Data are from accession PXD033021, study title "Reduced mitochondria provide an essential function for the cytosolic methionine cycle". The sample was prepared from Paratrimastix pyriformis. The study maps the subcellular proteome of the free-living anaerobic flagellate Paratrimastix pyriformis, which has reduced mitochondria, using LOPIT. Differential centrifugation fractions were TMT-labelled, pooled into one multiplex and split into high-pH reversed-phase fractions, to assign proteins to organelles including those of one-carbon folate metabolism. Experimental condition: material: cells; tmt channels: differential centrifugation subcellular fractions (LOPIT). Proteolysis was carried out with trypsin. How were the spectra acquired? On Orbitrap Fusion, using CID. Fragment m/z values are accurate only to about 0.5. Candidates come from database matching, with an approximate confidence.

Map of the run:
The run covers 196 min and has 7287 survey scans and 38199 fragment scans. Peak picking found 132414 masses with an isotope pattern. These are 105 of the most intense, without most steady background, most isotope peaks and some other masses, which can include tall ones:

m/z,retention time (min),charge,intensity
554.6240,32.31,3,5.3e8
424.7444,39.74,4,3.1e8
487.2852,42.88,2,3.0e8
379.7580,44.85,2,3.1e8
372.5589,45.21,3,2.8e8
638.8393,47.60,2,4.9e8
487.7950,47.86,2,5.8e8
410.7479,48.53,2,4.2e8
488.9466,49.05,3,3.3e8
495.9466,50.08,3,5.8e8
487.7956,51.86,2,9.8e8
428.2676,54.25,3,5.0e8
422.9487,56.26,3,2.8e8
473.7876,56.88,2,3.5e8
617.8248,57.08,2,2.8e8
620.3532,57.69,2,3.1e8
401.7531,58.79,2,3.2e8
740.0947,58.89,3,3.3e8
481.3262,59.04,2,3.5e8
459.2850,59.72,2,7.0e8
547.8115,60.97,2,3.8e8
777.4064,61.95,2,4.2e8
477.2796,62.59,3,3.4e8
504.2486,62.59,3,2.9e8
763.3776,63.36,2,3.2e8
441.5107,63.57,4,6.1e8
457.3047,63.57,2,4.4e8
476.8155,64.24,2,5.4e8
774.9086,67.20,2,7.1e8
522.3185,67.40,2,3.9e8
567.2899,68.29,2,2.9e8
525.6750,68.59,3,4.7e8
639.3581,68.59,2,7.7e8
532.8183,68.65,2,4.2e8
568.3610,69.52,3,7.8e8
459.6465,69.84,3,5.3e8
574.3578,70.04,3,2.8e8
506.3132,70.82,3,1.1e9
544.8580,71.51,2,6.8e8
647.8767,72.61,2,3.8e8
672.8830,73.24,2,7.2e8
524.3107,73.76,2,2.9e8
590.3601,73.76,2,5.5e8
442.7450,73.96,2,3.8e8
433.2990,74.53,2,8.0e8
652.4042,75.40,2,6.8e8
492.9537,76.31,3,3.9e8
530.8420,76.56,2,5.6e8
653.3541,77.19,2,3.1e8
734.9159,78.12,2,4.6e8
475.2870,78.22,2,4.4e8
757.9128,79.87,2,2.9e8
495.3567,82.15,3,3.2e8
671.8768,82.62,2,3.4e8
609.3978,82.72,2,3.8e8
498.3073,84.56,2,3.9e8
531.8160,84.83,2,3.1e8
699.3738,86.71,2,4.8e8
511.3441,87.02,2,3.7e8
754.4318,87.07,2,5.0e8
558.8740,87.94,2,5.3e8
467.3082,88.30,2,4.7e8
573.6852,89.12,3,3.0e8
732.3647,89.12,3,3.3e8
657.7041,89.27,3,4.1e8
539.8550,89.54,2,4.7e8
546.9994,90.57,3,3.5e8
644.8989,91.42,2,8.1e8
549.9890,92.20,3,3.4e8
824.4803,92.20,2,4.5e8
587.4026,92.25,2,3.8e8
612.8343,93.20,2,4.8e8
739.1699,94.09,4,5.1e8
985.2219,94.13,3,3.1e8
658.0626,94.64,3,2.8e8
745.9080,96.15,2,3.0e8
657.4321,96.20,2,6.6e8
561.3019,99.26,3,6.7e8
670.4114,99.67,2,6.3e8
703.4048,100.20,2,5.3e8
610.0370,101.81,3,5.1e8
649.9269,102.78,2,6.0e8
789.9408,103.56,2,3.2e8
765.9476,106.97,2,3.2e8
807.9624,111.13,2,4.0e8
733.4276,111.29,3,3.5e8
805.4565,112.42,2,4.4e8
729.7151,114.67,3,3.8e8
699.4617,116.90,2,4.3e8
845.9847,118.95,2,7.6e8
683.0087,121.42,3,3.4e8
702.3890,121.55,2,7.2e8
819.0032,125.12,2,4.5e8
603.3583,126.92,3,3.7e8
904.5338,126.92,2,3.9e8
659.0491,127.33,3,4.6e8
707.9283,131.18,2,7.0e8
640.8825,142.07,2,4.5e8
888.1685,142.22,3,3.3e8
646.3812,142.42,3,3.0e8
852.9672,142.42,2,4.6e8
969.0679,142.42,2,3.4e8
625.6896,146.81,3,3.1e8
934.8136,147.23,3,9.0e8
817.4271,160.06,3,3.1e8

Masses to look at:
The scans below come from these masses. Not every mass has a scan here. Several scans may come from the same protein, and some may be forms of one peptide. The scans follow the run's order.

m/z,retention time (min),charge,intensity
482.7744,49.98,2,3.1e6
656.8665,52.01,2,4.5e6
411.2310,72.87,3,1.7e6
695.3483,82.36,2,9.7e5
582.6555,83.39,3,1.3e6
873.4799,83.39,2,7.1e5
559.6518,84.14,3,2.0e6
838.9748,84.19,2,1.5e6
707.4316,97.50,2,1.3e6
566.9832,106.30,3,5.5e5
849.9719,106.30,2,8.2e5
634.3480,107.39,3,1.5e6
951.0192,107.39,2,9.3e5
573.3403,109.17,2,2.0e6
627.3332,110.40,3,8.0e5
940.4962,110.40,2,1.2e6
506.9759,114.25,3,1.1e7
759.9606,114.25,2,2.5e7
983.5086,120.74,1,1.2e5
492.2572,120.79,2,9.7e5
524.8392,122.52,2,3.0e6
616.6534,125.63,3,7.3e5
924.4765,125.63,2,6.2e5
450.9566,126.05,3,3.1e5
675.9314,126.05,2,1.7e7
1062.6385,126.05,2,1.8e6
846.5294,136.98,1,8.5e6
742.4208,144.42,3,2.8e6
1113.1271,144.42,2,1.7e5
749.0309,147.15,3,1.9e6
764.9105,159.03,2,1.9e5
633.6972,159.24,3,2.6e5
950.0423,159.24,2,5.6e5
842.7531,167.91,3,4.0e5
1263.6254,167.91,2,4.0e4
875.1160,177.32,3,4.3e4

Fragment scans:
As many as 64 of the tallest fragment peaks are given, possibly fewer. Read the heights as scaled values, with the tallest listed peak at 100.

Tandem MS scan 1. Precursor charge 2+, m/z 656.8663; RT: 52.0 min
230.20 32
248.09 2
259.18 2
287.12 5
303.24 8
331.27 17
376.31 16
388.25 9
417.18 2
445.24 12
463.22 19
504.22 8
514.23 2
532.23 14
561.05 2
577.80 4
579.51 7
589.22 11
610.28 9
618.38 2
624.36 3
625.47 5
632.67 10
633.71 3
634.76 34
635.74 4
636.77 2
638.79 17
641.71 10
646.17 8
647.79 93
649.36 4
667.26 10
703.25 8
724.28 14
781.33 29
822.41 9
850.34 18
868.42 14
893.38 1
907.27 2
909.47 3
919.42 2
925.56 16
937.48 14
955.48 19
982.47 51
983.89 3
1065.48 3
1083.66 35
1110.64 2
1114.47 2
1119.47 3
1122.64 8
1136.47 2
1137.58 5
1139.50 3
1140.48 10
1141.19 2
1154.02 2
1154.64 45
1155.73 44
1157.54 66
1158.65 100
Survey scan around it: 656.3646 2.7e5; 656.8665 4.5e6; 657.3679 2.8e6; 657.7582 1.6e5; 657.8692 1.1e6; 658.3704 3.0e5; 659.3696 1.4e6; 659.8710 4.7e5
Ion assignments: 376.31 is y1, 463.22 is y2, 610.28 is y3, 667.26 is y4, 724.28 is y5, 781.33 is y6, 868.42 is y7, 925.56 is y8, 982.47 is y9, 331.27 is b1, 388.25 is b2, 445.24 is b3, 532.23 is b4, 589.22 is b5, 646.17 is b6, 703.25 is b7, 850.34 is b8, 937.48 is b9, 649.36 is y4-H2O, 514.23 is b4-H2O, 919.42 is b9-H2O, 303.24 is a1, 417.18 is a3, 504.22 is a4, 822.41 is a8, 909.47 is a9, 647.79 is parent-H2O^2
Ranked matches:
  [TMT6plex]-TGGSGGGFSK[TMT6plex] [99%]
Protein: SWIB/MDM2 and DEK domain protein (PAPYR_3864, A0ABQ8UNX2)

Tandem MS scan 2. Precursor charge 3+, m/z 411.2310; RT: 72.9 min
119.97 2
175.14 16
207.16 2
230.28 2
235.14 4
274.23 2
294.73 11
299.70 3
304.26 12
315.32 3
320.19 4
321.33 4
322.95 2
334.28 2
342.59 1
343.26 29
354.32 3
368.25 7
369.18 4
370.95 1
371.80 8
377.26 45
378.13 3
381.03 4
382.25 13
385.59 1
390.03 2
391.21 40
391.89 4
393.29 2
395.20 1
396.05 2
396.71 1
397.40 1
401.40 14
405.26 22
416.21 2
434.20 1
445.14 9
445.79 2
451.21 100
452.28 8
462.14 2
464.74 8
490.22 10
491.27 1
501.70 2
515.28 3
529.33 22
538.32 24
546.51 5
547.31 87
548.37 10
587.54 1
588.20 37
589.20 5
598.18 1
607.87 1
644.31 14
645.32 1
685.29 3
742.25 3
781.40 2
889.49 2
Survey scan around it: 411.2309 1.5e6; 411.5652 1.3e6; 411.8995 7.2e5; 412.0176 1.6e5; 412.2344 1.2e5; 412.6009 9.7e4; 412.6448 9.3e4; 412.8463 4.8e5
Ion assignments: 175.14 is y1, 304.26 is y2, 451.21 is y3, 588.20 is y4, 294.73 is y4^2, 685.29 is y5, 742.25 is y6, 371.80 is y6^2, 889.49 is y7, 445.14 is y7^2, 490.22 is b2, 547.31 is b3, 644.31 is b4, 781.40 is b5, 391.21 is b5^2, 464.74 is b6^2, 334.28 is y5-H2O^2, 382.25 is b5-H2O^2, 315.32 is a1, 343.26 is b1 or y5^2, 529.33 is b7^2 or b3-H2O, 405.26 is parent-H2O^3, 119.97 is imm(F), 452.28 is y3 isotope, 491.27 is b2 isotope, 548.37 is b3 isotope, 589.20 is y4 isotope, 645.32 is b4 isotope
Ranked matches:
  [TMT6plex]-LFGPHFER [99%]
Protein: Uncharacterized protein (PAPYR_6410, A0ABQ8UFI7)

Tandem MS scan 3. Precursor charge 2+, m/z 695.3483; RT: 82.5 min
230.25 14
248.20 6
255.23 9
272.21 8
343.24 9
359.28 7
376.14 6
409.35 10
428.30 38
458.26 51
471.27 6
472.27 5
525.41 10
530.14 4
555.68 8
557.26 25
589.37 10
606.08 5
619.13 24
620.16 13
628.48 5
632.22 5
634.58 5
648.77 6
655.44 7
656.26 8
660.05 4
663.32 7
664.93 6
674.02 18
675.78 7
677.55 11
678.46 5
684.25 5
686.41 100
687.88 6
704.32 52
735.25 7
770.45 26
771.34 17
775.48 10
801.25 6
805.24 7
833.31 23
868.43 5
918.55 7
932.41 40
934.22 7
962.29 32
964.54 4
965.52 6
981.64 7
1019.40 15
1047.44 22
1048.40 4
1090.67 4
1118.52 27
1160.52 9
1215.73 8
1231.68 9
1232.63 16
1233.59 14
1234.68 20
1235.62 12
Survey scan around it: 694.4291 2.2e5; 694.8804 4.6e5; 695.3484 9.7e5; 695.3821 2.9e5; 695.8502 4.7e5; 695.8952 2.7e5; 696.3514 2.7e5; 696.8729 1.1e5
Ion assignments: 272.21 is y2, 428.30 is y4, 557.26 is y5, 801.25 is y7, 932.41 is y8, 1047.44 is y9, 343.24 is b1, 458.26 is b2, 589.37 is b3, 704.32 is b4, 833.31 is b5, 962.29 is b6, 1019.40 is b7, 1118.52 is b8, 1048.40 is y9 isotope
Ranked matches:
  [TMT6plex]-LDMDEEGVPR [99%]
Protein: cyclin-dependent kinase (PAPYR_7368, A0ABQ8UHM5)

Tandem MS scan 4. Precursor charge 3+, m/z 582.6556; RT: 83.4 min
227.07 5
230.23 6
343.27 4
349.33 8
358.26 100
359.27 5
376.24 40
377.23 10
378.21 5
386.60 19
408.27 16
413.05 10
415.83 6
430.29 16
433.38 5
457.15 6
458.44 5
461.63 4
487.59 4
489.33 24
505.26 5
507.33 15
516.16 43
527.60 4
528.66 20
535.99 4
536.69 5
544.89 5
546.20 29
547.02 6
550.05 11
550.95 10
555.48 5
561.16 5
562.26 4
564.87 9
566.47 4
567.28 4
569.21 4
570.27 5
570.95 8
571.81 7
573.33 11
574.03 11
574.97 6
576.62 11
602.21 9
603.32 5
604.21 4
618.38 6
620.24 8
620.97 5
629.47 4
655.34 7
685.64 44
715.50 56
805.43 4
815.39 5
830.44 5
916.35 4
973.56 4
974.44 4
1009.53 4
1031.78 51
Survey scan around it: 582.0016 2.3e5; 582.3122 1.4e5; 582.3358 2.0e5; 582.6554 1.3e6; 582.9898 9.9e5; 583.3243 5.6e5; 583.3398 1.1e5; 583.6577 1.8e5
Ion assignments: 376.24 is y1, 489.33 is y2, 618.38 is y3, 715.50 is y4, 830.44 is y5, 415.83 is y5^2, 546.20 is y7^2, 343.27 is b1, 430.29 is b2, 655.34 is b4, 815.39 is b5, 408.27 is b5^2, 516.16 is b7^2, 564.87 is b8^2, 629.47 is b9^2, 685.64 is b10^2, 507.33 is b7-H2O^2, 620.24 is b9-H2O^2, 358.26 is y1-H2O or y4^2, 576.62 is parent-H2O^3, 377.23 is y1 isotope
Ranked matches:
  [TMT6plex]-LSPQC[Carbamidomethyl]TDPELK[TMT6plex] [99%]
Protein: Uncharacterized protein (PAPYR_1766, A0ABQ8UR90)

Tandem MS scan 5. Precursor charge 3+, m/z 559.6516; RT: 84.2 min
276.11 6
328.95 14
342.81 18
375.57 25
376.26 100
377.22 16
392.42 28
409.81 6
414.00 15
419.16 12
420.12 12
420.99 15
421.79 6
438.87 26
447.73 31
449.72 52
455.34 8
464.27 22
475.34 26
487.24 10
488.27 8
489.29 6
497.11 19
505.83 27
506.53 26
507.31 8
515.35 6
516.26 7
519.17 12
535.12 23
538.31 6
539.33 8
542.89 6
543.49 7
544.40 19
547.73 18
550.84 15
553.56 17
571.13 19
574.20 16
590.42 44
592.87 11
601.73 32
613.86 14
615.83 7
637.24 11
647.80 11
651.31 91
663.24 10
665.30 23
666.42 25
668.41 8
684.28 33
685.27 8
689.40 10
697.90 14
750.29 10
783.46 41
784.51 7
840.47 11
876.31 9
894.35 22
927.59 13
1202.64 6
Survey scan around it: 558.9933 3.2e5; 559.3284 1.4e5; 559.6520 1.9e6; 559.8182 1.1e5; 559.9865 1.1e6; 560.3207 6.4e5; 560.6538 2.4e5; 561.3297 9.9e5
Ion assignments: 376.26 is y1, 475.34 is y2, 590.42 is y3, 750.29 is y4, 419.16 is y5^2, 894.35 is y6, 447.73 is y6^2, 497.11 is y7^2, 571.13 is b3, 684.28 is b4, 783.46 is b5, 392.42 is b5^2, 840.47 is b6, 420.99 is b6^2, 927.59 is b7, 464.27 is b7^2, 544.40 is b8^2, 1202.64 is b9, 601.73 is b9^2, 651.31 is b10^2, 455.34 is b7-H2O^2, 592.87 is b9-H2O^2, 543.49 is a3, 666.42 is b4-H2O or y10-NH3^2, 377.22 is y1 isotope, 685.27 is b4 isotope, 784.51 is b5 isotope
Ranked matches:
  [TMT6plex]-VQNIVGSC[Carbamidomethyl]DVK[TMT6plex] [99%]
Protein: TATA-box-binding protein (PAPYR_2252, A0ABQ8UV26)

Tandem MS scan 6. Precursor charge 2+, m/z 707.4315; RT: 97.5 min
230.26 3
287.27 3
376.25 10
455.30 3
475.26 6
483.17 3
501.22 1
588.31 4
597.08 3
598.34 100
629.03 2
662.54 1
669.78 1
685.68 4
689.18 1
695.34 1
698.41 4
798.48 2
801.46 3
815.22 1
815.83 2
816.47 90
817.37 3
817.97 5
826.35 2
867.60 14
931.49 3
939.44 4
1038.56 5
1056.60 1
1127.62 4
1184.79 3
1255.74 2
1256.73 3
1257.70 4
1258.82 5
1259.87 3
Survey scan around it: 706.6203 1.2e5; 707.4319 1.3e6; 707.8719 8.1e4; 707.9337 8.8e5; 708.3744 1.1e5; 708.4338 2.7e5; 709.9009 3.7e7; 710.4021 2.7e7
Ion assignments: 376.25 is y1, 475.26 is y2, 588.31 is y3, 816.47 is y5, 931.49 is y6, 1127.62 is y8, 287.27 is b1, 483.17 is b3, 598.34 is b4, 695.34 is b5, 826.35 is b6, 939.44 is b7, 1038.56 is b8, 455.30 is a3, 698.41 is parent-H2O^2, 817.37 is y5 isotope
Ranked matches:
  [TMT6plex]-GPVDPMLVK[TMT6plex] [99%]
Protein: cyclin-dependent kinase (PAPYR_7368, A0ABQ8UHM5)

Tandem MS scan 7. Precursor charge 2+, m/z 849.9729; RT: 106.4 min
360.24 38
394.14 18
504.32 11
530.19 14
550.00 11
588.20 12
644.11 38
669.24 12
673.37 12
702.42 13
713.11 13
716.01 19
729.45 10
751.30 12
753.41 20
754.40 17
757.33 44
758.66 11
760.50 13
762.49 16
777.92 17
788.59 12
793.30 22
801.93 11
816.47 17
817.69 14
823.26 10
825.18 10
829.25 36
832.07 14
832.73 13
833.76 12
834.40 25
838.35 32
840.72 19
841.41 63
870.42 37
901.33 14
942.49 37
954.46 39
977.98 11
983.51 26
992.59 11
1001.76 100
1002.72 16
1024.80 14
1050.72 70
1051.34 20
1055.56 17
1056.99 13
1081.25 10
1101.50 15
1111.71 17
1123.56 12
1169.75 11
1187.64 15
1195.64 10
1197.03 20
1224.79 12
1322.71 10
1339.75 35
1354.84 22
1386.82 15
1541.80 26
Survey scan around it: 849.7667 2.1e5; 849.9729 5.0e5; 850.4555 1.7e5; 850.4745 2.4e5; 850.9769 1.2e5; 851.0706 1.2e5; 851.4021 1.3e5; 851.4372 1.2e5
Ion assignments: 360.24 is y3, 588.20 is y5, 829.25 is y7, 942.49 is y8, 1055.56 is y9, 1169.75 is y10, 1354.84 is y12, 530.19 is b3, 644.11 is b4, 757.33 is b5, 870.42 is b6, 983.51 is b7, 1111.71 is b8, 1224.79 is b9, 1339.75 is b10, 1322.71 is b10-NH3, 729.45 is a5, 840.72 is parent-H2O^2
Ranked matches:
  [TMT6plex]-DNANILLQIDNAR [99%]
Protein: Keratin, type I cytoskeletal 10 (KRT10, P13645, Homo sapiens) (or a close relative), a common contaminant

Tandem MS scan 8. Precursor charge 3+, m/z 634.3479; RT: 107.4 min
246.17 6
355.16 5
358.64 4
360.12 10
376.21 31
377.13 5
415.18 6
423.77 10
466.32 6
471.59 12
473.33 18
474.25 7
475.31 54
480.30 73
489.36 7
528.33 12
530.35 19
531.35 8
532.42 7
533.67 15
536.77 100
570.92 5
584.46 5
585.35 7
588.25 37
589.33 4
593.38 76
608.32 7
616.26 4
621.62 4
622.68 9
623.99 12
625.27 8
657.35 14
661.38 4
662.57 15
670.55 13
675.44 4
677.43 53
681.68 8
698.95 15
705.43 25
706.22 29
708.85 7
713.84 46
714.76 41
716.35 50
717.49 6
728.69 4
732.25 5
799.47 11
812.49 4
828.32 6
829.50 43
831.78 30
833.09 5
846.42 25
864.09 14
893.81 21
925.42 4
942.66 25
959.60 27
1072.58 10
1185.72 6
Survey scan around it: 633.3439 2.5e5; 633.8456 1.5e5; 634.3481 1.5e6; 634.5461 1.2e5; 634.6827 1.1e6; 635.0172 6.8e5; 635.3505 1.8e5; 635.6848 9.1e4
Relative to scan 7, the neutral mass is about 202.09 Da heavier. Shared peaks include that scan's y3, y5, y7 and y8. Moved by the same mass: scan 7's b3 to 732.25 (b5 here), b4 to 846.42 (b6 here), b5 to 959.60 (b7 here), b6 to 1072.58 (b8 here), b7 to 1185.72 (b9 here).
Ion assignments: 246.17 is y2, 360.12 is y3, 475.31 is y4, 588.25 is y5, 716.35 is y6, 829.50 is y7, 942.66 is y8, 585.35 is y10^2, 661.38 is b4, 732.25 is b5, 846.42 is b6, 423.77 is b6^2, 959.60 is b7, 480.30 is b7^2, 1072.58 is b8, 536.77 is b8^2, 1185.72 is b9, 593.38 is b9^2, 657.35 is b10^2, 713.84 is b11^2, 864.09 is b14^2, 812.49 is y7-NH3, 584.46 is b9-H2O^2, 471.59 is b7-H2O^2 or y8^2, 589.33 is y5 isotope, 717.49 is y6 isotope
Ranked matches:
  [TMT6plex]-TTDNANILLQIDNAR [99%]
Protein: Keratin, type I cytoskeletal 10 (KRT10, P13645, Homo sapiens) (or a close relative), a common contaminant

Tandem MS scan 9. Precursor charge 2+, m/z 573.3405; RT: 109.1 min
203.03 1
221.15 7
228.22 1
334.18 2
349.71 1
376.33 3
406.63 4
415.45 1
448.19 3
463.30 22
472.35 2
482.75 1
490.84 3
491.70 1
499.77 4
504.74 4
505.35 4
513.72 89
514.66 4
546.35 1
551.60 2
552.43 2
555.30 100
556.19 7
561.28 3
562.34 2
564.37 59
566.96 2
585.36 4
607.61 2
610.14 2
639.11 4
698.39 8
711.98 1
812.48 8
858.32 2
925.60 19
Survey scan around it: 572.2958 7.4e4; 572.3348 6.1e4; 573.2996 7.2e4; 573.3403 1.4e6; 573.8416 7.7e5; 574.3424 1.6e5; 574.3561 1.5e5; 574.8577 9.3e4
Ion assignments: 221.15 is y2, 334.18 is y3, 448.19 is y4, 561.28 is y5, 472.35 is b2, 585.36 is b3, 698.39 is b4, 812.48 is b5, 925.60 is b6, 564.37 is parent-H2O^2
Ranked matches:
  [TMT6plex]-NQILNLTT [99%]
Protein: Keratin, type I cytoskeletal 10 (KRT10, P13645, Homo sapiens) (or a close relative), a common contaminant

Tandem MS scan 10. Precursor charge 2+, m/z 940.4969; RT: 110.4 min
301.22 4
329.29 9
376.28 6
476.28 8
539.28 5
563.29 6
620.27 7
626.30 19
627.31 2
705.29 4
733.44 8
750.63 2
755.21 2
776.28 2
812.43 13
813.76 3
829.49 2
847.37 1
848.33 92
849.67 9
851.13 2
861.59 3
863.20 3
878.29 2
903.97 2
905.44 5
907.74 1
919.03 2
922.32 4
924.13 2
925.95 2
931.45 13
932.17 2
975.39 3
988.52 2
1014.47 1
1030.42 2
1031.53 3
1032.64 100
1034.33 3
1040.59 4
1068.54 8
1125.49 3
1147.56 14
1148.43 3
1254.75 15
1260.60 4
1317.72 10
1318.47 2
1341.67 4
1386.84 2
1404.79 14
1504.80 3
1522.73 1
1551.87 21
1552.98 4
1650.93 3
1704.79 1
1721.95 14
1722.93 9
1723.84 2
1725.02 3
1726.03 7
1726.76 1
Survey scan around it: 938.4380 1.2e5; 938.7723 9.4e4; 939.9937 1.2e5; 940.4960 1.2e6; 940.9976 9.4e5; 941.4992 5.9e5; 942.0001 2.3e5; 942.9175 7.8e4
Ion assignments: 376.28 is y1, 539.28 is y2, 626.30 is y3, 812.43 is y5, 975.39 is y6, 1032.64 is y7, 1147.56 is y8, 1260.60 is y9, 1317.72 is y10, 1404.79 is y11, 1551.87 is y12, 329.29 is b1, 476.28 is b2, 563.29 is b3, 620.27 is b4, 733.44 is b5, 848.33 is b6, 905.44 is b7, 1068.54 is b8, 1125.49 is b9, 1254.75 is b10, 1341.67 is b11, 1504.80 is b12, 1014.47 is y7-H2O, 301.22 is a1, 1040.59 is a8, 931.45 is parent-H2O^2, 627.31 is y3 isotope, 1148.43 is y8 isotope, 1552.98 is y12 isotope
Ranked matches:
  [TMT6plex]-VFSGLDGYGESYK[TMT6plex] [99%]
Protein: Uncharacterized protein (PAPYR_1766, A0ABQ8UR90)

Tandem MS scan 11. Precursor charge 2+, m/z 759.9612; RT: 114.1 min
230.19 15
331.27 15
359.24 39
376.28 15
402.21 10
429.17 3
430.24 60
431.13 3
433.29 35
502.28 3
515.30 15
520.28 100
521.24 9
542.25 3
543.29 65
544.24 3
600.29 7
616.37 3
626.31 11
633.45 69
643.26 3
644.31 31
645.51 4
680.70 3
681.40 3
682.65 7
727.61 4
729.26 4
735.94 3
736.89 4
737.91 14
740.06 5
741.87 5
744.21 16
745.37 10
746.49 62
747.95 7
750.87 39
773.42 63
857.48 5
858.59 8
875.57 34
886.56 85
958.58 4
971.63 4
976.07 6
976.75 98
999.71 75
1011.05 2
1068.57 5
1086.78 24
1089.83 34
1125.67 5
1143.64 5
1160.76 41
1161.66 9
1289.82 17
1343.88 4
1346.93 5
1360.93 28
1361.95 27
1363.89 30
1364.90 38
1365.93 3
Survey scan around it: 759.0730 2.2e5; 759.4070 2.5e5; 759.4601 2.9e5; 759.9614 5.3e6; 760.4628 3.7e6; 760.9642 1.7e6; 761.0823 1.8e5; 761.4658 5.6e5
Ion assignments: 376.28 is y1, 433.29 is y2, 520.28 is y3, 633.45 is y4, 746.49 is y5, 875.57 is y6, 976.75 is y7, 1089.83 is y8, 1160.76 is y9, 359.24 is b1, 430.24 is b2, 543.29 is b3, 644.31 is b4, 773.42 is b5, 886.56 is b6, 999.71 is b7, 1086.78 is b8, 1143.64 is b9, 502.28 is y3-H2O, 857.48 is y6-H2O, 958.58 is y7-H2O, 626.31 is b4-H2O, 1068.57 is b8-H2O, 1125.67 is b9-H2O, 331.27 is a1, 402.21 is a2, 515.30 is a3, 971.63 is a7, 858.59 is y6-NH3 or a6, 750.87 is parent-H2O^2, 431.13 is b2 isotope, 521.24 is y3 isotope, 544.24 is b3 isotope, 645.51 is b4 isotope, 1161.66 is y9 isotope
Ranked matches:
  [TMT6plex]-EAITELISGK[TMT6plex] [99%]
Protein: SWIB/MDM2 and DEK domain protein (PAPYR_3864, A0ABQ8UNX2)

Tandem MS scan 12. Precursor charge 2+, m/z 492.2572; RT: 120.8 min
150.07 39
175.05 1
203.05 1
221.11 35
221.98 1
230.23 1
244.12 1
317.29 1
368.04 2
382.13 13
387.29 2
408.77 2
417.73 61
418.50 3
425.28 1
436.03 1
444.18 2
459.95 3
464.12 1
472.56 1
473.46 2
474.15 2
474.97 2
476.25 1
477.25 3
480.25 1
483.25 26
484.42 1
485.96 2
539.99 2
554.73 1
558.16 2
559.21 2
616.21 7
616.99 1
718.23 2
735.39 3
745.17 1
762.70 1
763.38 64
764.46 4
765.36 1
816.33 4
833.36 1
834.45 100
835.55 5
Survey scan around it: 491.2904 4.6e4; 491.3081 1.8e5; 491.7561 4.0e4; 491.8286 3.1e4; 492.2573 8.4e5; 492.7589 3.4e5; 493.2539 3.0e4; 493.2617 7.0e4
Ion assignments: 150.07 is y1, 221.11 is y2, 444.18 is b2, 616.21 is b4, 763.38 is b5, 834.45 is b6, 816.33 is b6-H2O, 735.39 is a5, 483.25 is parent-H2O^2, 764.46 is b5 isotope, 835.55 is b6 isotope
Ranked matches:
  [TMT6plex]-TIDGFAM [98%]
Protein: SWIB/MDM2 and DEK domain protein (PAPYR_3864, A0ABQ8UNX2)

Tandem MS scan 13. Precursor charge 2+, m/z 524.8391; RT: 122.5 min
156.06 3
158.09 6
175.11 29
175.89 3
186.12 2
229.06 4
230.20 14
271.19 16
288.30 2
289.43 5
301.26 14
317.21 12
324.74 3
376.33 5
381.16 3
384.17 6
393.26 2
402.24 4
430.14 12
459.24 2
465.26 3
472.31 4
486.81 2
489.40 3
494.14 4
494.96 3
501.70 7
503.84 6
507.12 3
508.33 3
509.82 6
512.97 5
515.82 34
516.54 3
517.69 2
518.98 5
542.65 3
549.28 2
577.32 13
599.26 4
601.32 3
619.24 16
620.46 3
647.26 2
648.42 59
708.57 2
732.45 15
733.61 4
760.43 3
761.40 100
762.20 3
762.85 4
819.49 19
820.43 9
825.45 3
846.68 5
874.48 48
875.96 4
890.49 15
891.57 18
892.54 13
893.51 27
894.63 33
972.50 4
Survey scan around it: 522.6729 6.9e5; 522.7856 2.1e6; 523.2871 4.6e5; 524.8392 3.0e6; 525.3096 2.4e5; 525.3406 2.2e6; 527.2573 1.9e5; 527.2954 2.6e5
Ion assignments: 175.11 is y1, 288.30 is y2, 472.31 is y4, 619.24 is y5, 732.45 is y6, 317.21 is b1, 430.14 is b2, 577.32 is b3, 648.42 is b4, 761.40 is b5, 874.48 is b6, 158.09 is y1-NH3, 271.19 is y2-NH3, 601.32 is y5-H2O, 402.24 is a2, 549.28 is a3, 515.82 is parent-H2O^2, 733.61 is y6 isotope
Ranked matches:
  [TMT6plex]-SIFALLR [99%]
Protein: Uncharacterized protein (PAPYR_6410, A0ABQ8UFI7)

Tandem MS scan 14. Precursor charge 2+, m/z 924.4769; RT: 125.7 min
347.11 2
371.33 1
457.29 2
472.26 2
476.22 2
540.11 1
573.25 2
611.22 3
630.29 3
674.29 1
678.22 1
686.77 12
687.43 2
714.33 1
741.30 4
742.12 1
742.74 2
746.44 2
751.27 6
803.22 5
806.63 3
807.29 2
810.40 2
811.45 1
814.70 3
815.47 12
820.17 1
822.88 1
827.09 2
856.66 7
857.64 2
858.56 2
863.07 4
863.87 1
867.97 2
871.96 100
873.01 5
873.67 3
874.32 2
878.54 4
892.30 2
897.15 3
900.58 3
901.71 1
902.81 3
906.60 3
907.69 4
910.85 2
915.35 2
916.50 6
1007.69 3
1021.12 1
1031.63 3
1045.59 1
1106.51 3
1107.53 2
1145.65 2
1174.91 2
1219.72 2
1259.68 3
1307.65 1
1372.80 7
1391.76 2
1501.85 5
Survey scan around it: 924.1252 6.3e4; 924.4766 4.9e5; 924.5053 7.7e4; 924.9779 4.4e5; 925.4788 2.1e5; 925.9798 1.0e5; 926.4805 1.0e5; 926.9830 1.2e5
Ion assignments: 476.22 is y4, 573.25 is b3, 916.50 is b6, 1031.63 is b7, 1145.65 is b8, 1259.68 is b9, 1372.80 is b10, 1501.85 is b11, 815.47 is b12^2
Ranked matches:
  [TMT6plex]-ELTTEIDNNIEQIS [99%]
Protein: Keratin, type I cytoskeletal 10 (KRT10, P13645, Homo sapiens) (or a close relative), a common contaminant

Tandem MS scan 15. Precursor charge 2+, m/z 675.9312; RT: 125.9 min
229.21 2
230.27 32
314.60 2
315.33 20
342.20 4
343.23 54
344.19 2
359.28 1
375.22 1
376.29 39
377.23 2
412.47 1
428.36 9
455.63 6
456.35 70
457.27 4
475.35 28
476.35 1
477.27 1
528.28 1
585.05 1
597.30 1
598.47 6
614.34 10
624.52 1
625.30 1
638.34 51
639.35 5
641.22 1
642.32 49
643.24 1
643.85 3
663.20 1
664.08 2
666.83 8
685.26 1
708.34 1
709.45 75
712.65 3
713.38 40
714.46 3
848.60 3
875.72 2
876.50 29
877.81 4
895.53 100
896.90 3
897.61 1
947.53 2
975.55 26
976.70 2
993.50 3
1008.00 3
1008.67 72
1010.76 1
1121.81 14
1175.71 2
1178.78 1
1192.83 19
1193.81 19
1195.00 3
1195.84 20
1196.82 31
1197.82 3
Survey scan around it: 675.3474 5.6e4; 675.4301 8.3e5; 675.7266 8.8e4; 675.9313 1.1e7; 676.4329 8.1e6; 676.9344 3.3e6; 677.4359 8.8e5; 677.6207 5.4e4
Ion assignments: 376.29 is y1, 475.35 is y2, 638.34 is y3, 709.45 is y4, 895.53 is y5, 1008.67 is y6, 343.23 is b1, 456.35 is b2, 642.32 is b3, 713.38 is b4, 876.50 is b5, 975.55 is b6, 315.33 is a1, 428.36 is a2, 614.34 is a3, 848.60 is a5, 666.83 is parent-H2O^2, 377.23 is y1 isotope, 476.35 is y2 isotope, 639.35 is y3 isotope, 643.24 is b3 isotope, 714.46 is b4 isotope, 976.70 is b6 isotope
Ranked matches:
  [TMT6plex]-LLWAYVK[TMT6plex] [99%]
Protein: SWIB/MDM2 and DEK domain protein (PAPYR_3864, A0ABQ8UNX2)

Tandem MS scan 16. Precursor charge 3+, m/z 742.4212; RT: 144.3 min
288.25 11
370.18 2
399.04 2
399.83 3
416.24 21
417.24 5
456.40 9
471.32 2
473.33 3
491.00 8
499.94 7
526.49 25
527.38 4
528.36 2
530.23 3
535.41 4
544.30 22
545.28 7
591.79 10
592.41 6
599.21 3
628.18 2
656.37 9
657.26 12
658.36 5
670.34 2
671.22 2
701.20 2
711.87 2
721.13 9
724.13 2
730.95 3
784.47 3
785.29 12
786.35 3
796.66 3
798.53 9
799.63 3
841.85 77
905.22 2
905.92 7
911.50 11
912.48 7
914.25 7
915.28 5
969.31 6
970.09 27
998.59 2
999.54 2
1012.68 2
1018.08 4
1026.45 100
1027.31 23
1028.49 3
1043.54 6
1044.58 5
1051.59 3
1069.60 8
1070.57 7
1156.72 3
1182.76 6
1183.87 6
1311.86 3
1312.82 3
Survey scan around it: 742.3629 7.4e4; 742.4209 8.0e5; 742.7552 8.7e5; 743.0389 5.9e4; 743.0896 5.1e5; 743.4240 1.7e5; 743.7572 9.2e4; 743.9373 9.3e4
Ion assignments: 288.25 is y2, 416.24 is y3, 544.30 is y4, 657.26 is y5, 1043.54 is y8, 1156.72 is y9, 471.32 is b2, 599.21 is b3, 670.34 is b4, 798.53 is b5, 911.50 is b6, 456.40 is b6^2, 998.59 is b7, 1069.60 is b8, 535.41 is b8^2, 1182.76 is b9, 591.79 is b9^2, 1311.86 is b10, 656.37 is b10^2, 721.13 is b11^2, 841.85 is b13^2, 1026.45 is b16^2, 1051.59 is b8-H2O, 526.49 is b8-H2O^2 or y4-H2O, 785.29 is y6 or b12^2, 417.24 is y3 isotope, 545.28 is y4 isotope, 658.36 is y5 isotope, 799.63 is b5 isotope, 912.48 is b6 isotope, 1183.87 is b9 isotope, 1312.82 is b10 isotope
Ranked matches:
  [TMT6plex]-QIQAQISALEEQLQQIR [99%]
Protein: Keratin, type I cytoskeletal 10 (KRT10, P13645, Homo sapiens) (or a close relative), a common contaminant

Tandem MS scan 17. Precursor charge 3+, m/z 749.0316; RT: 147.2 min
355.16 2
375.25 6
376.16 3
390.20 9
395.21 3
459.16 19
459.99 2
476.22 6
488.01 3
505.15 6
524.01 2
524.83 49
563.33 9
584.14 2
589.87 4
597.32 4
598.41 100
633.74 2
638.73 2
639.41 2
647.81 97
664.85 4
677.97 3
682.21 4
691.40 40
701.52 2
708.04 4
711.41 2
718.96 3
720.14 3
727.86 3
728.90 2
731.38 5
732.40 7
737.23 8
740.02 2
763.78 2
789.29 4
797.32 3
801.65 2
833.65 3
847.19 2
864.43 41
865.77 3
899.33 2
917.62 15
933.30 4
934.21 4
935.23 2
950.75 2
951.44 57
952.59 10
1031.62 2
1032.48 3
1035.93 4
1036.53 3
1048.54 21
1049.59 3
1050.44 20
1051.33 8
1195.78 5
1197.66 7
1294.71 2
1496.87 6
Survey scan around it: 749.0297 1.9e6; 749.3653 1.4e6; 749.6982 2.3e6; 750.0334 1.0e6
Ion assignments: 390.20 is y3, 505.15 is y4, 375.25 is y6^2, 864.43 is y7, 951.44 is y8, 1050.44 is y9, 1197.66 is y10, 664.85 is y11^2, 563.33 is b3, 789.29 is b5, 917.62 is b6, 1048.54 is b7, 524.83 is b7^2, 1195.78 is b8, 598.41 is b8^2, 1294.71 is b9, 647.81 is b9^2, 691.40 is b10^2, 1496.87 is b11, 797.32 is b12^2, 1035.93 is b16^2, 731.38 is y6-H2O, 732.40 is y6-NH3, 1032.48 is y9-H2O, 459.16 is b6^2 or b2-NH3, 952.59 is y8 isotope, 1049.59 is b7 isotope, 1051.33 is y9 isotope
Ranked matches:
  [TMT6plex]-VFSPEQMFVSDPFDQSR [99%]
Protein: Uncharacterized protein (PAPYR_1766, A0ABQ8UR90)

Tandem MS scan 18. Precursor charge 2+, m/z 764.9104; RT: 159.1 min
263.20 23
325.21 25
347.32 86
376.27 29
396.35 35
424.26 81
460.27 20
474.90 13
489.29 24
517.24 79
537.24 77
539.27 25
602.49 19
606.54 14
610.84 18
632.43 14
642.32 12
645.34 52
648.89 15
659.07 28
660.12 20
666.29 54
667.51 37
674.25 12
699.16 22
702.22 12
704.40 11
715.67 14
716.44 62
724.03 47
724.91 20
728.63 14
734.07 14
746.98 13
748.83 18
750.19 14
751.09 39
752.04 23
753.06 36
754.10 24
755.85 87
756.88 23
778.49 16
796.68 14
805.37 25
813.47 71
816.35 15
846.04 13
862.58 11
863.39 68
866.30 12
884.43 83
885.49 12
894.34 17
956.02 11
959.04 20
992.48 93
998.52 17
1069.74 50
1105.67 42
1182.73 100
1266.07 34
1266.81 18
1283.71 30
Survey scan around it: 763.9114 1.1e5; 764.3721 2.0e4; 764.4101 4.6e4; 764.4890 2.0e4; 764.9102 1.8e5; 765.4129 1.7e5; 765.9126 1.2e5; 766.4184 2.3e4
Ion assignments: none made
Ranked matches: no reliable match

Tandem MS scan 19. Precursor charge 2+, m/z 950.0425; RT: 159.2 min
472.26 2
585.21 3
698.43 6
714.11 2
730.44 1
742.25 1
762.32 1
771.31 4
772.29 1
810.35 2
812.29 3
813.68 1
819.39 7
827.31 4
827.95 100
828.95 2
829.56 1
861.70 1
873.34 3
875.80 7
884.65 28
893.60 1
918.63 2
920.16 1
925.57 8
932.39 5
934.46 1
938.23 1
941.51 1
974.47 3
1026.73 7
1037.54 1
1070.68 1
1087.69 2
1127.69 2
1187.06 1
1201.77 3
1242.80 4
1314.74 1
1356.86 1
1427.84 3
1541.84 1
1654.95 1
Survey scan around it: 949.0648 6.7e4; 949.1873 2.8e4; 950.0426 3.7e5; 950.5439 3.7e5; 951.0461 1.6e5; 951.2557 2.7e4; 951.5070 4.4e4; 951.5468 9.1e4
Compared with scan 9, this peptide measures about 753.40 Da heavier. The peaks in common include that scan's b3, b4, b5 and b6. Moved by the same mass: that scan's y2 to 974.47 (y9 here), y4 to 1201.77 (y11 here).
Ion assignments: 873.34 is y8, 974.47 is y9, 1201.77 is y11, 585.21 is b3, 698.43 is b4, 812.29 is b5, 925.57 is b6, 1026.73 is b7, 1127.69 is b8, 1242.80 is b9, 1541.84 is b12, 884.65 is b14^2
Ranked matches:
  [TMT6plex]-NQILNLTTDNANILL [99%]
Protein: Keratin, type I cytoskeletal 10 (KRT10, P13645, Homo sapiens) (or a close relative), a common contaminant

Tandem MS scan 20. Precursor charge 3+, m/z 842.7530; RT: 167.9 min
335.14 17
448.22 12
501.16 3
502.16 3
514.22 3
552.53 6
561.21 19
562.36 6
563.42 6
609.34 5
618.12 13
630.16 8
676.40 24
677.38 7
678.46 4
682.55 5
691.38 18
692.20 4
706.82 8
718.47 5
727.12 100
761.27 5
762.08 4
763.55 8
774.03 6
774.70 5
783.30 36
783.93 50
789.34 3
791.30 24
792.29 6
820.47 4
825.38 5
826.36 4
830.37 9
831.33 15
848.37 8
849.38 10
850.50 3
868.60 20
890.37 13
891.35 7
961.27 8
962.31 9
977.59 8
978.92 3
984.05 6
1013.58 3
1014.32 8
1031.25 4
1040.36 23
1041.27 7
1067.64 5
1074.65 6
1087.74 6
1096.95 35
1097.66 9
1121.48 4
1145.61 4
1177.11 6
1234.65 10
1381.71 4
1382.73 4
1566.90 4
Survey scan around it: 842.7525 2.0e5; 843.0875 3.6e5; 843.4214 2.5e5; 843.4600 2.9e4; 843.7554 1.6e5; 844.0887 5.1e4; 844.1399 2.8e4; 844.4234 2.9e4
Ion assignments: 335.14 is y2, 448.22 is y3, 561.21 is y4, 676.40 is y5, 791.30 is y6, 848.37 is y7, 961.27 is y8, 1074.65 is y9, 1145.61 is y10, 1013.58 is y18^2, 501.16 is b3, 630.16 is b4, 761.27 is b5, 890.37 is b6, 977.59 is b7, 1121.48 is b9, 1234.65 is b10, 618.12 is b10^2, 1381.71 is b11, 691.38 is b11^2, 727.12 is b12^2, 783.30 is b13^2, 868.60 is b15^2, 1040.36 is b18^2, 1096.95 is b19^2, 830.37 is y7-H2O, 831.33 is y7-NH3 or b14-H2O^2, 562.36 is y4 isotope, 677.38 is y5 isotope, 792.29 is y6 isotope, 891.35 is b6 isotope, 1382.73 is b11 isotope
Ranked matches:
  [TMT6plex]-AAEEMESSGLFALLGDDLIC[Carbamidomethyl]R [99%]
Protein: Uncharacterized protein (PAPYR_6410, A0ABQ8UFI7)

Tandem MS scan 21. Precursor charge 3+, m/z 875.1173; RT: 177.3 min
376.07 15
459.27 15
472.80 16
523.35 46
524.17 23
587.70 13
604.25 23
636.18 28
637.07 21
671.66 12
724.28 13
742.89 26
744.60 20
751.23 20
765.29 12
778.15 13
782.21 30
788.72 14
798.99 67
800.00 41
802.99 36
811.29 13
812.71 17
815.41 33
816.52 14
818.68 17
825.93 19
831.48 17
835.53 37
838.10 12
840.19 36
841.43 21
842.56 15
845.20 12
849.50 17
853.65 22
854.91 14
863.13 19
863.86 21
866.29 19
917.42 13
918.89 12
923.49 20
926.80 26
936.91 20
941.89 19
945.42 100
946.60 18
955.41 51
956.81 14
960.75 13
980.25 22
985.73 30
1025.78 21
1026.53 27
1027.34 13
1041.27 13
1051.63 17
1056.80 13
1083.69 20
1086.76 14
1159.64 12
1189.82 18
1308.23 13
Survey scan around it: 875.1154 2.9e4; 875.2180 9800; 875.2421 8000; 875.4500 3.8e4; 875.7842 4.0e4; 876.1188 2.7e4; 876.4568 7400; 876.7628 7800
Ion assignments: 523.35 is y2, 751.23 is y4, 955.41 is y6, 1026.53 is y7, 840.19 is y12^2, 1041.27 is y15^2, 945.42 is b6, 863.86 is b13^2, 936.91 is b14^2, 825.93 is b12-H2O^2, 985.73 is b15-H2O^2, 917.42 is a6, 946.60 is b6 isotope, 1027.34 is y7 isotope
Ranked matches:
  [TMT6plex]-LAEESWPFFNFAGFDLM[Oxidation]K[TMT6plex] [99%]
Protein: Uncharacterized protein (PAPYR_6410, A0ABQ8UFI7)

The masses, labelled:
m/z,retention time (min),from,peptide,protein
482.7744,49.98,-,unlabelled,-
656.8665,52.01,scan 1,[TMT6plex]-TGGSGGGFSK[TMT6plex],SWIB/MDM2 and DEK domain protein (A0ABQ8UNX2)
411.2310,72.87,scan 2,[TMT6plex]-LFGPHFER,Uncharacterized protein (A0ABQ8UFI7)
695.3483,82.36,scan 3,[TMT6plex]-LDMDEEGVPR,cyclin-dependent kinase (A0ABQ8UHM5)
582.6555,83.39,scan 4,[TMT6plex]-LSPQC[Carbamidomethyl]TDPELK[TMT6plex],Uncharacterized protein (A0ABQ8UR90)
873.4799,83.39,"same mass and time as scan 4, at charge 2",[TMT6plex]-LSPQC[Carbamidomethyl]TDPELK[TMT6plex],Uncharacterized protein (A0ABQ8UR90)
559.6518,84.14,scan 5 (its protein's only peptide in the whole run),[TMT6plex]-VQNIVGSC[Carbamidomethyl]DVK[TMT6plex],TATA-box-binding protein (A0ABQ8UV26) (rests on one peptide)
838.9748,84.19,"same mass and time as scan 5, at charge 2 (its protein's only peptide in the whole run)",[TMT6plex]-VQNIVGSC[Carbamidomethyl]DVK[TMT6plex],TATA-box-binding protein (A0ABQ8UV26) (rests on one peptide)
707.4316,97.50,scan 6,[TMT6plex]-GPVDPMLVK[TMT6plex],cyclin-dependent kinase (A0ABQ8UHM5)
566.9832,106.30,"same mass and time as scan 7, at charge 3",[TMT6plex]-DNANILLQIDNAR,"KRT10 of Homo sapiens (or a close relative), a contaminant"
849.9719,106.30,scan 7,[TMT6plex]-DNANILLQIDNAR,"KRT10 of Homo sapiens (or a close relative), a contaminant"
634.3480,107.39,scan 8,[TMT6plex]-TTDNANILLQIDNAR,"KRT10 of Homo sapiens (or a close relative), a contaminant"
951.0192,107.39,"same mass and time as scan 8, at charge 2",[TMT6plex]-TTDNANILLQIDNAR,"KRT10 of Homo sapiens (or a close relative), a contaminant"
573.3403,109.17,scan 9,[TMT6plex]-NQILNLTT,"KRT10 of Homo sapiens (or a close relative), a contaminant"
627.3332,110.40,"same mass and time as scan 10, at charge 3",[TMT6plex]-VFSGLDGYGESYK[TMT6plex],Uncharacterized protein (A0ABQ8UR90)
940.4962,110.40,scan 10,[TMT6plex]-VFSGLDGYGESYK[TMT6plex],Uncharacterized protein (A0ABQ8UR90)
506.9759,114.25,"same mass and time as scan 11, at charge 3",[TMT6plex]-EAITELISGK[TMT6plex],SWIB/MDM2 and DEK domain protein (A0ABQ8UNX2)
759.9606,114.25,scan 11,[TMT6plex]-EAITELISGK[TMT6plex],SWIB/MDM2 and DEK domain protein (A0ABQ8UNX2)
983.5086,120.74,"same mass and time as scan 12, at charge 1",[TMT6plex]-TIDGFAM,SWIB/MDM2 and DEK domain protein (A0ABQ8UNX2)
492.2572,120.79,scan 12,[TMT6plex]-TIDGFAM,SWIB/MDM2 and DEK domain protein (A0ABQ8UNX2)
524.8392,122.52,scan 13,[TMT6plex]-SIFALLR,Uncharacterized protein (A0ABQ8UFI7)
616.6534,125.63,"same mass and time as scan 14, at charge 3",[TMT6plex]-ELTTEIDNNIEQIS,"KRT10 of Homo sapiens (or a close relative), a contaminant"
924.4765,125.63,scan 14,[TMT6plex]-ELTTEIDNNIEQIS,"KRT10 of Homo sapiens (or a close relative), a contaminant"
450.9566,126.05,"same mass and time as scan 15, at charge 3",[TMT6plex]-LLWAYVK[TMT6plex],SWIB/MDM2 and DEK domain protein (A0ABQ8UNX2)
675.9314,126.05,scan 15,[TMT6plex]-LLWAYVK[TMT6plex],SWIB/MDM2 and DEK domain protein (A0ABQ8UNX2)
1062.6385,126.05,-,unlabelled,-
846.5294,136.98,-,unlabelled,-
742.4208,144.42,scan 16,[TMT6plex]-QIQAQISALEEQLQQIR,"KRT10 of Homo sapiens (or a close relative), a contaminant"
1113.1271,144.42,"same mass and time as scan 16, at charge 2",[TMT6plex]-QIQAQISALEEQLQQIR,"KRT10 of Homo sapiens (or a close relative), a contaminant"
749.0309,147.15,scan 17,[TMT6plex]-VFSPEQMFVSDPFDQSR,Uncharacterized protein (A0ABQ8UR90)
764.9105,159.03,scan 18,unlabelled,-
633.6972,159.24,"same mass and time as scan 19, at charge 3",[TMT6plex]-NQILNLTTDNANILL,"KRT10 of Homo sapiens (or a close relative), a contaminant"
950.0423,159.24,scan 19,[TMT6plex]-NQILNLTTDNANILL,"KRT10 of Homo sapiens (or a close relative), a contaminant"
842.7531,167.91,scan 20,[TMT6plex]-AAEEMESSGLFALLGDDLIC[Carbamidomethyl]R,Uncharacterized protein (A0ABQ8UFI7)
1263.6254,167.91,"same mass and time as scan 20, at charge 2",[TMT6plex]-AAEEMESSGLFALLGDDLIC[Carbamidomethyl]R,Uncharacterized protein (A0ABQ8UFI7)
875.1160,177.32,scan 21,[TMT6plex]-LAEESWPFFNFAGFDLM[Oxidation]K[TMT6plex],Uncharacterized protein (A0ABQ8UFI7)

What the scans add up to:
- Scans 1, 11, 12 and 15: 4 peptides of SWIB/MDM2 and DEK domain protein (PAPYR_3864, A0ABQ8UNX2). These scans cover residues 44-53, 185-194, 220-226 and 254-260 of its 299 residues.
- Scans 2, 13, 20 and 21: 4 peptides of Uncharacterized protein (PAPYR_6410, A0ABQ8UFI7). These scans cover residues 30-57, 87-104 and 107-114 of its 731 residues.
- Scans 3 and 6: 2 peptides of cyclin-dependent kinase (PAPYR_7368, A0ABQ8UHM5). These scans cover residues 52-61 and 113-121 of its 312 residues.
- Scans 4, 10 and 17: 3 peptides of Uncharacterized protein (PAPYR_1766, A0ABQ8UR90). These scans cover residues 18-30, 474-490 and 845-855 of its 1503 residues.
- Scans 7, 8, 9, 14, 16 and 19: 6 peptides of Keratin, type I cytoskeletal 10 (KRT10, P13645, Homo sapiens), a common contaminant. These scans cover residues 208-228, 346-359 and 406-422 of its 584 residues.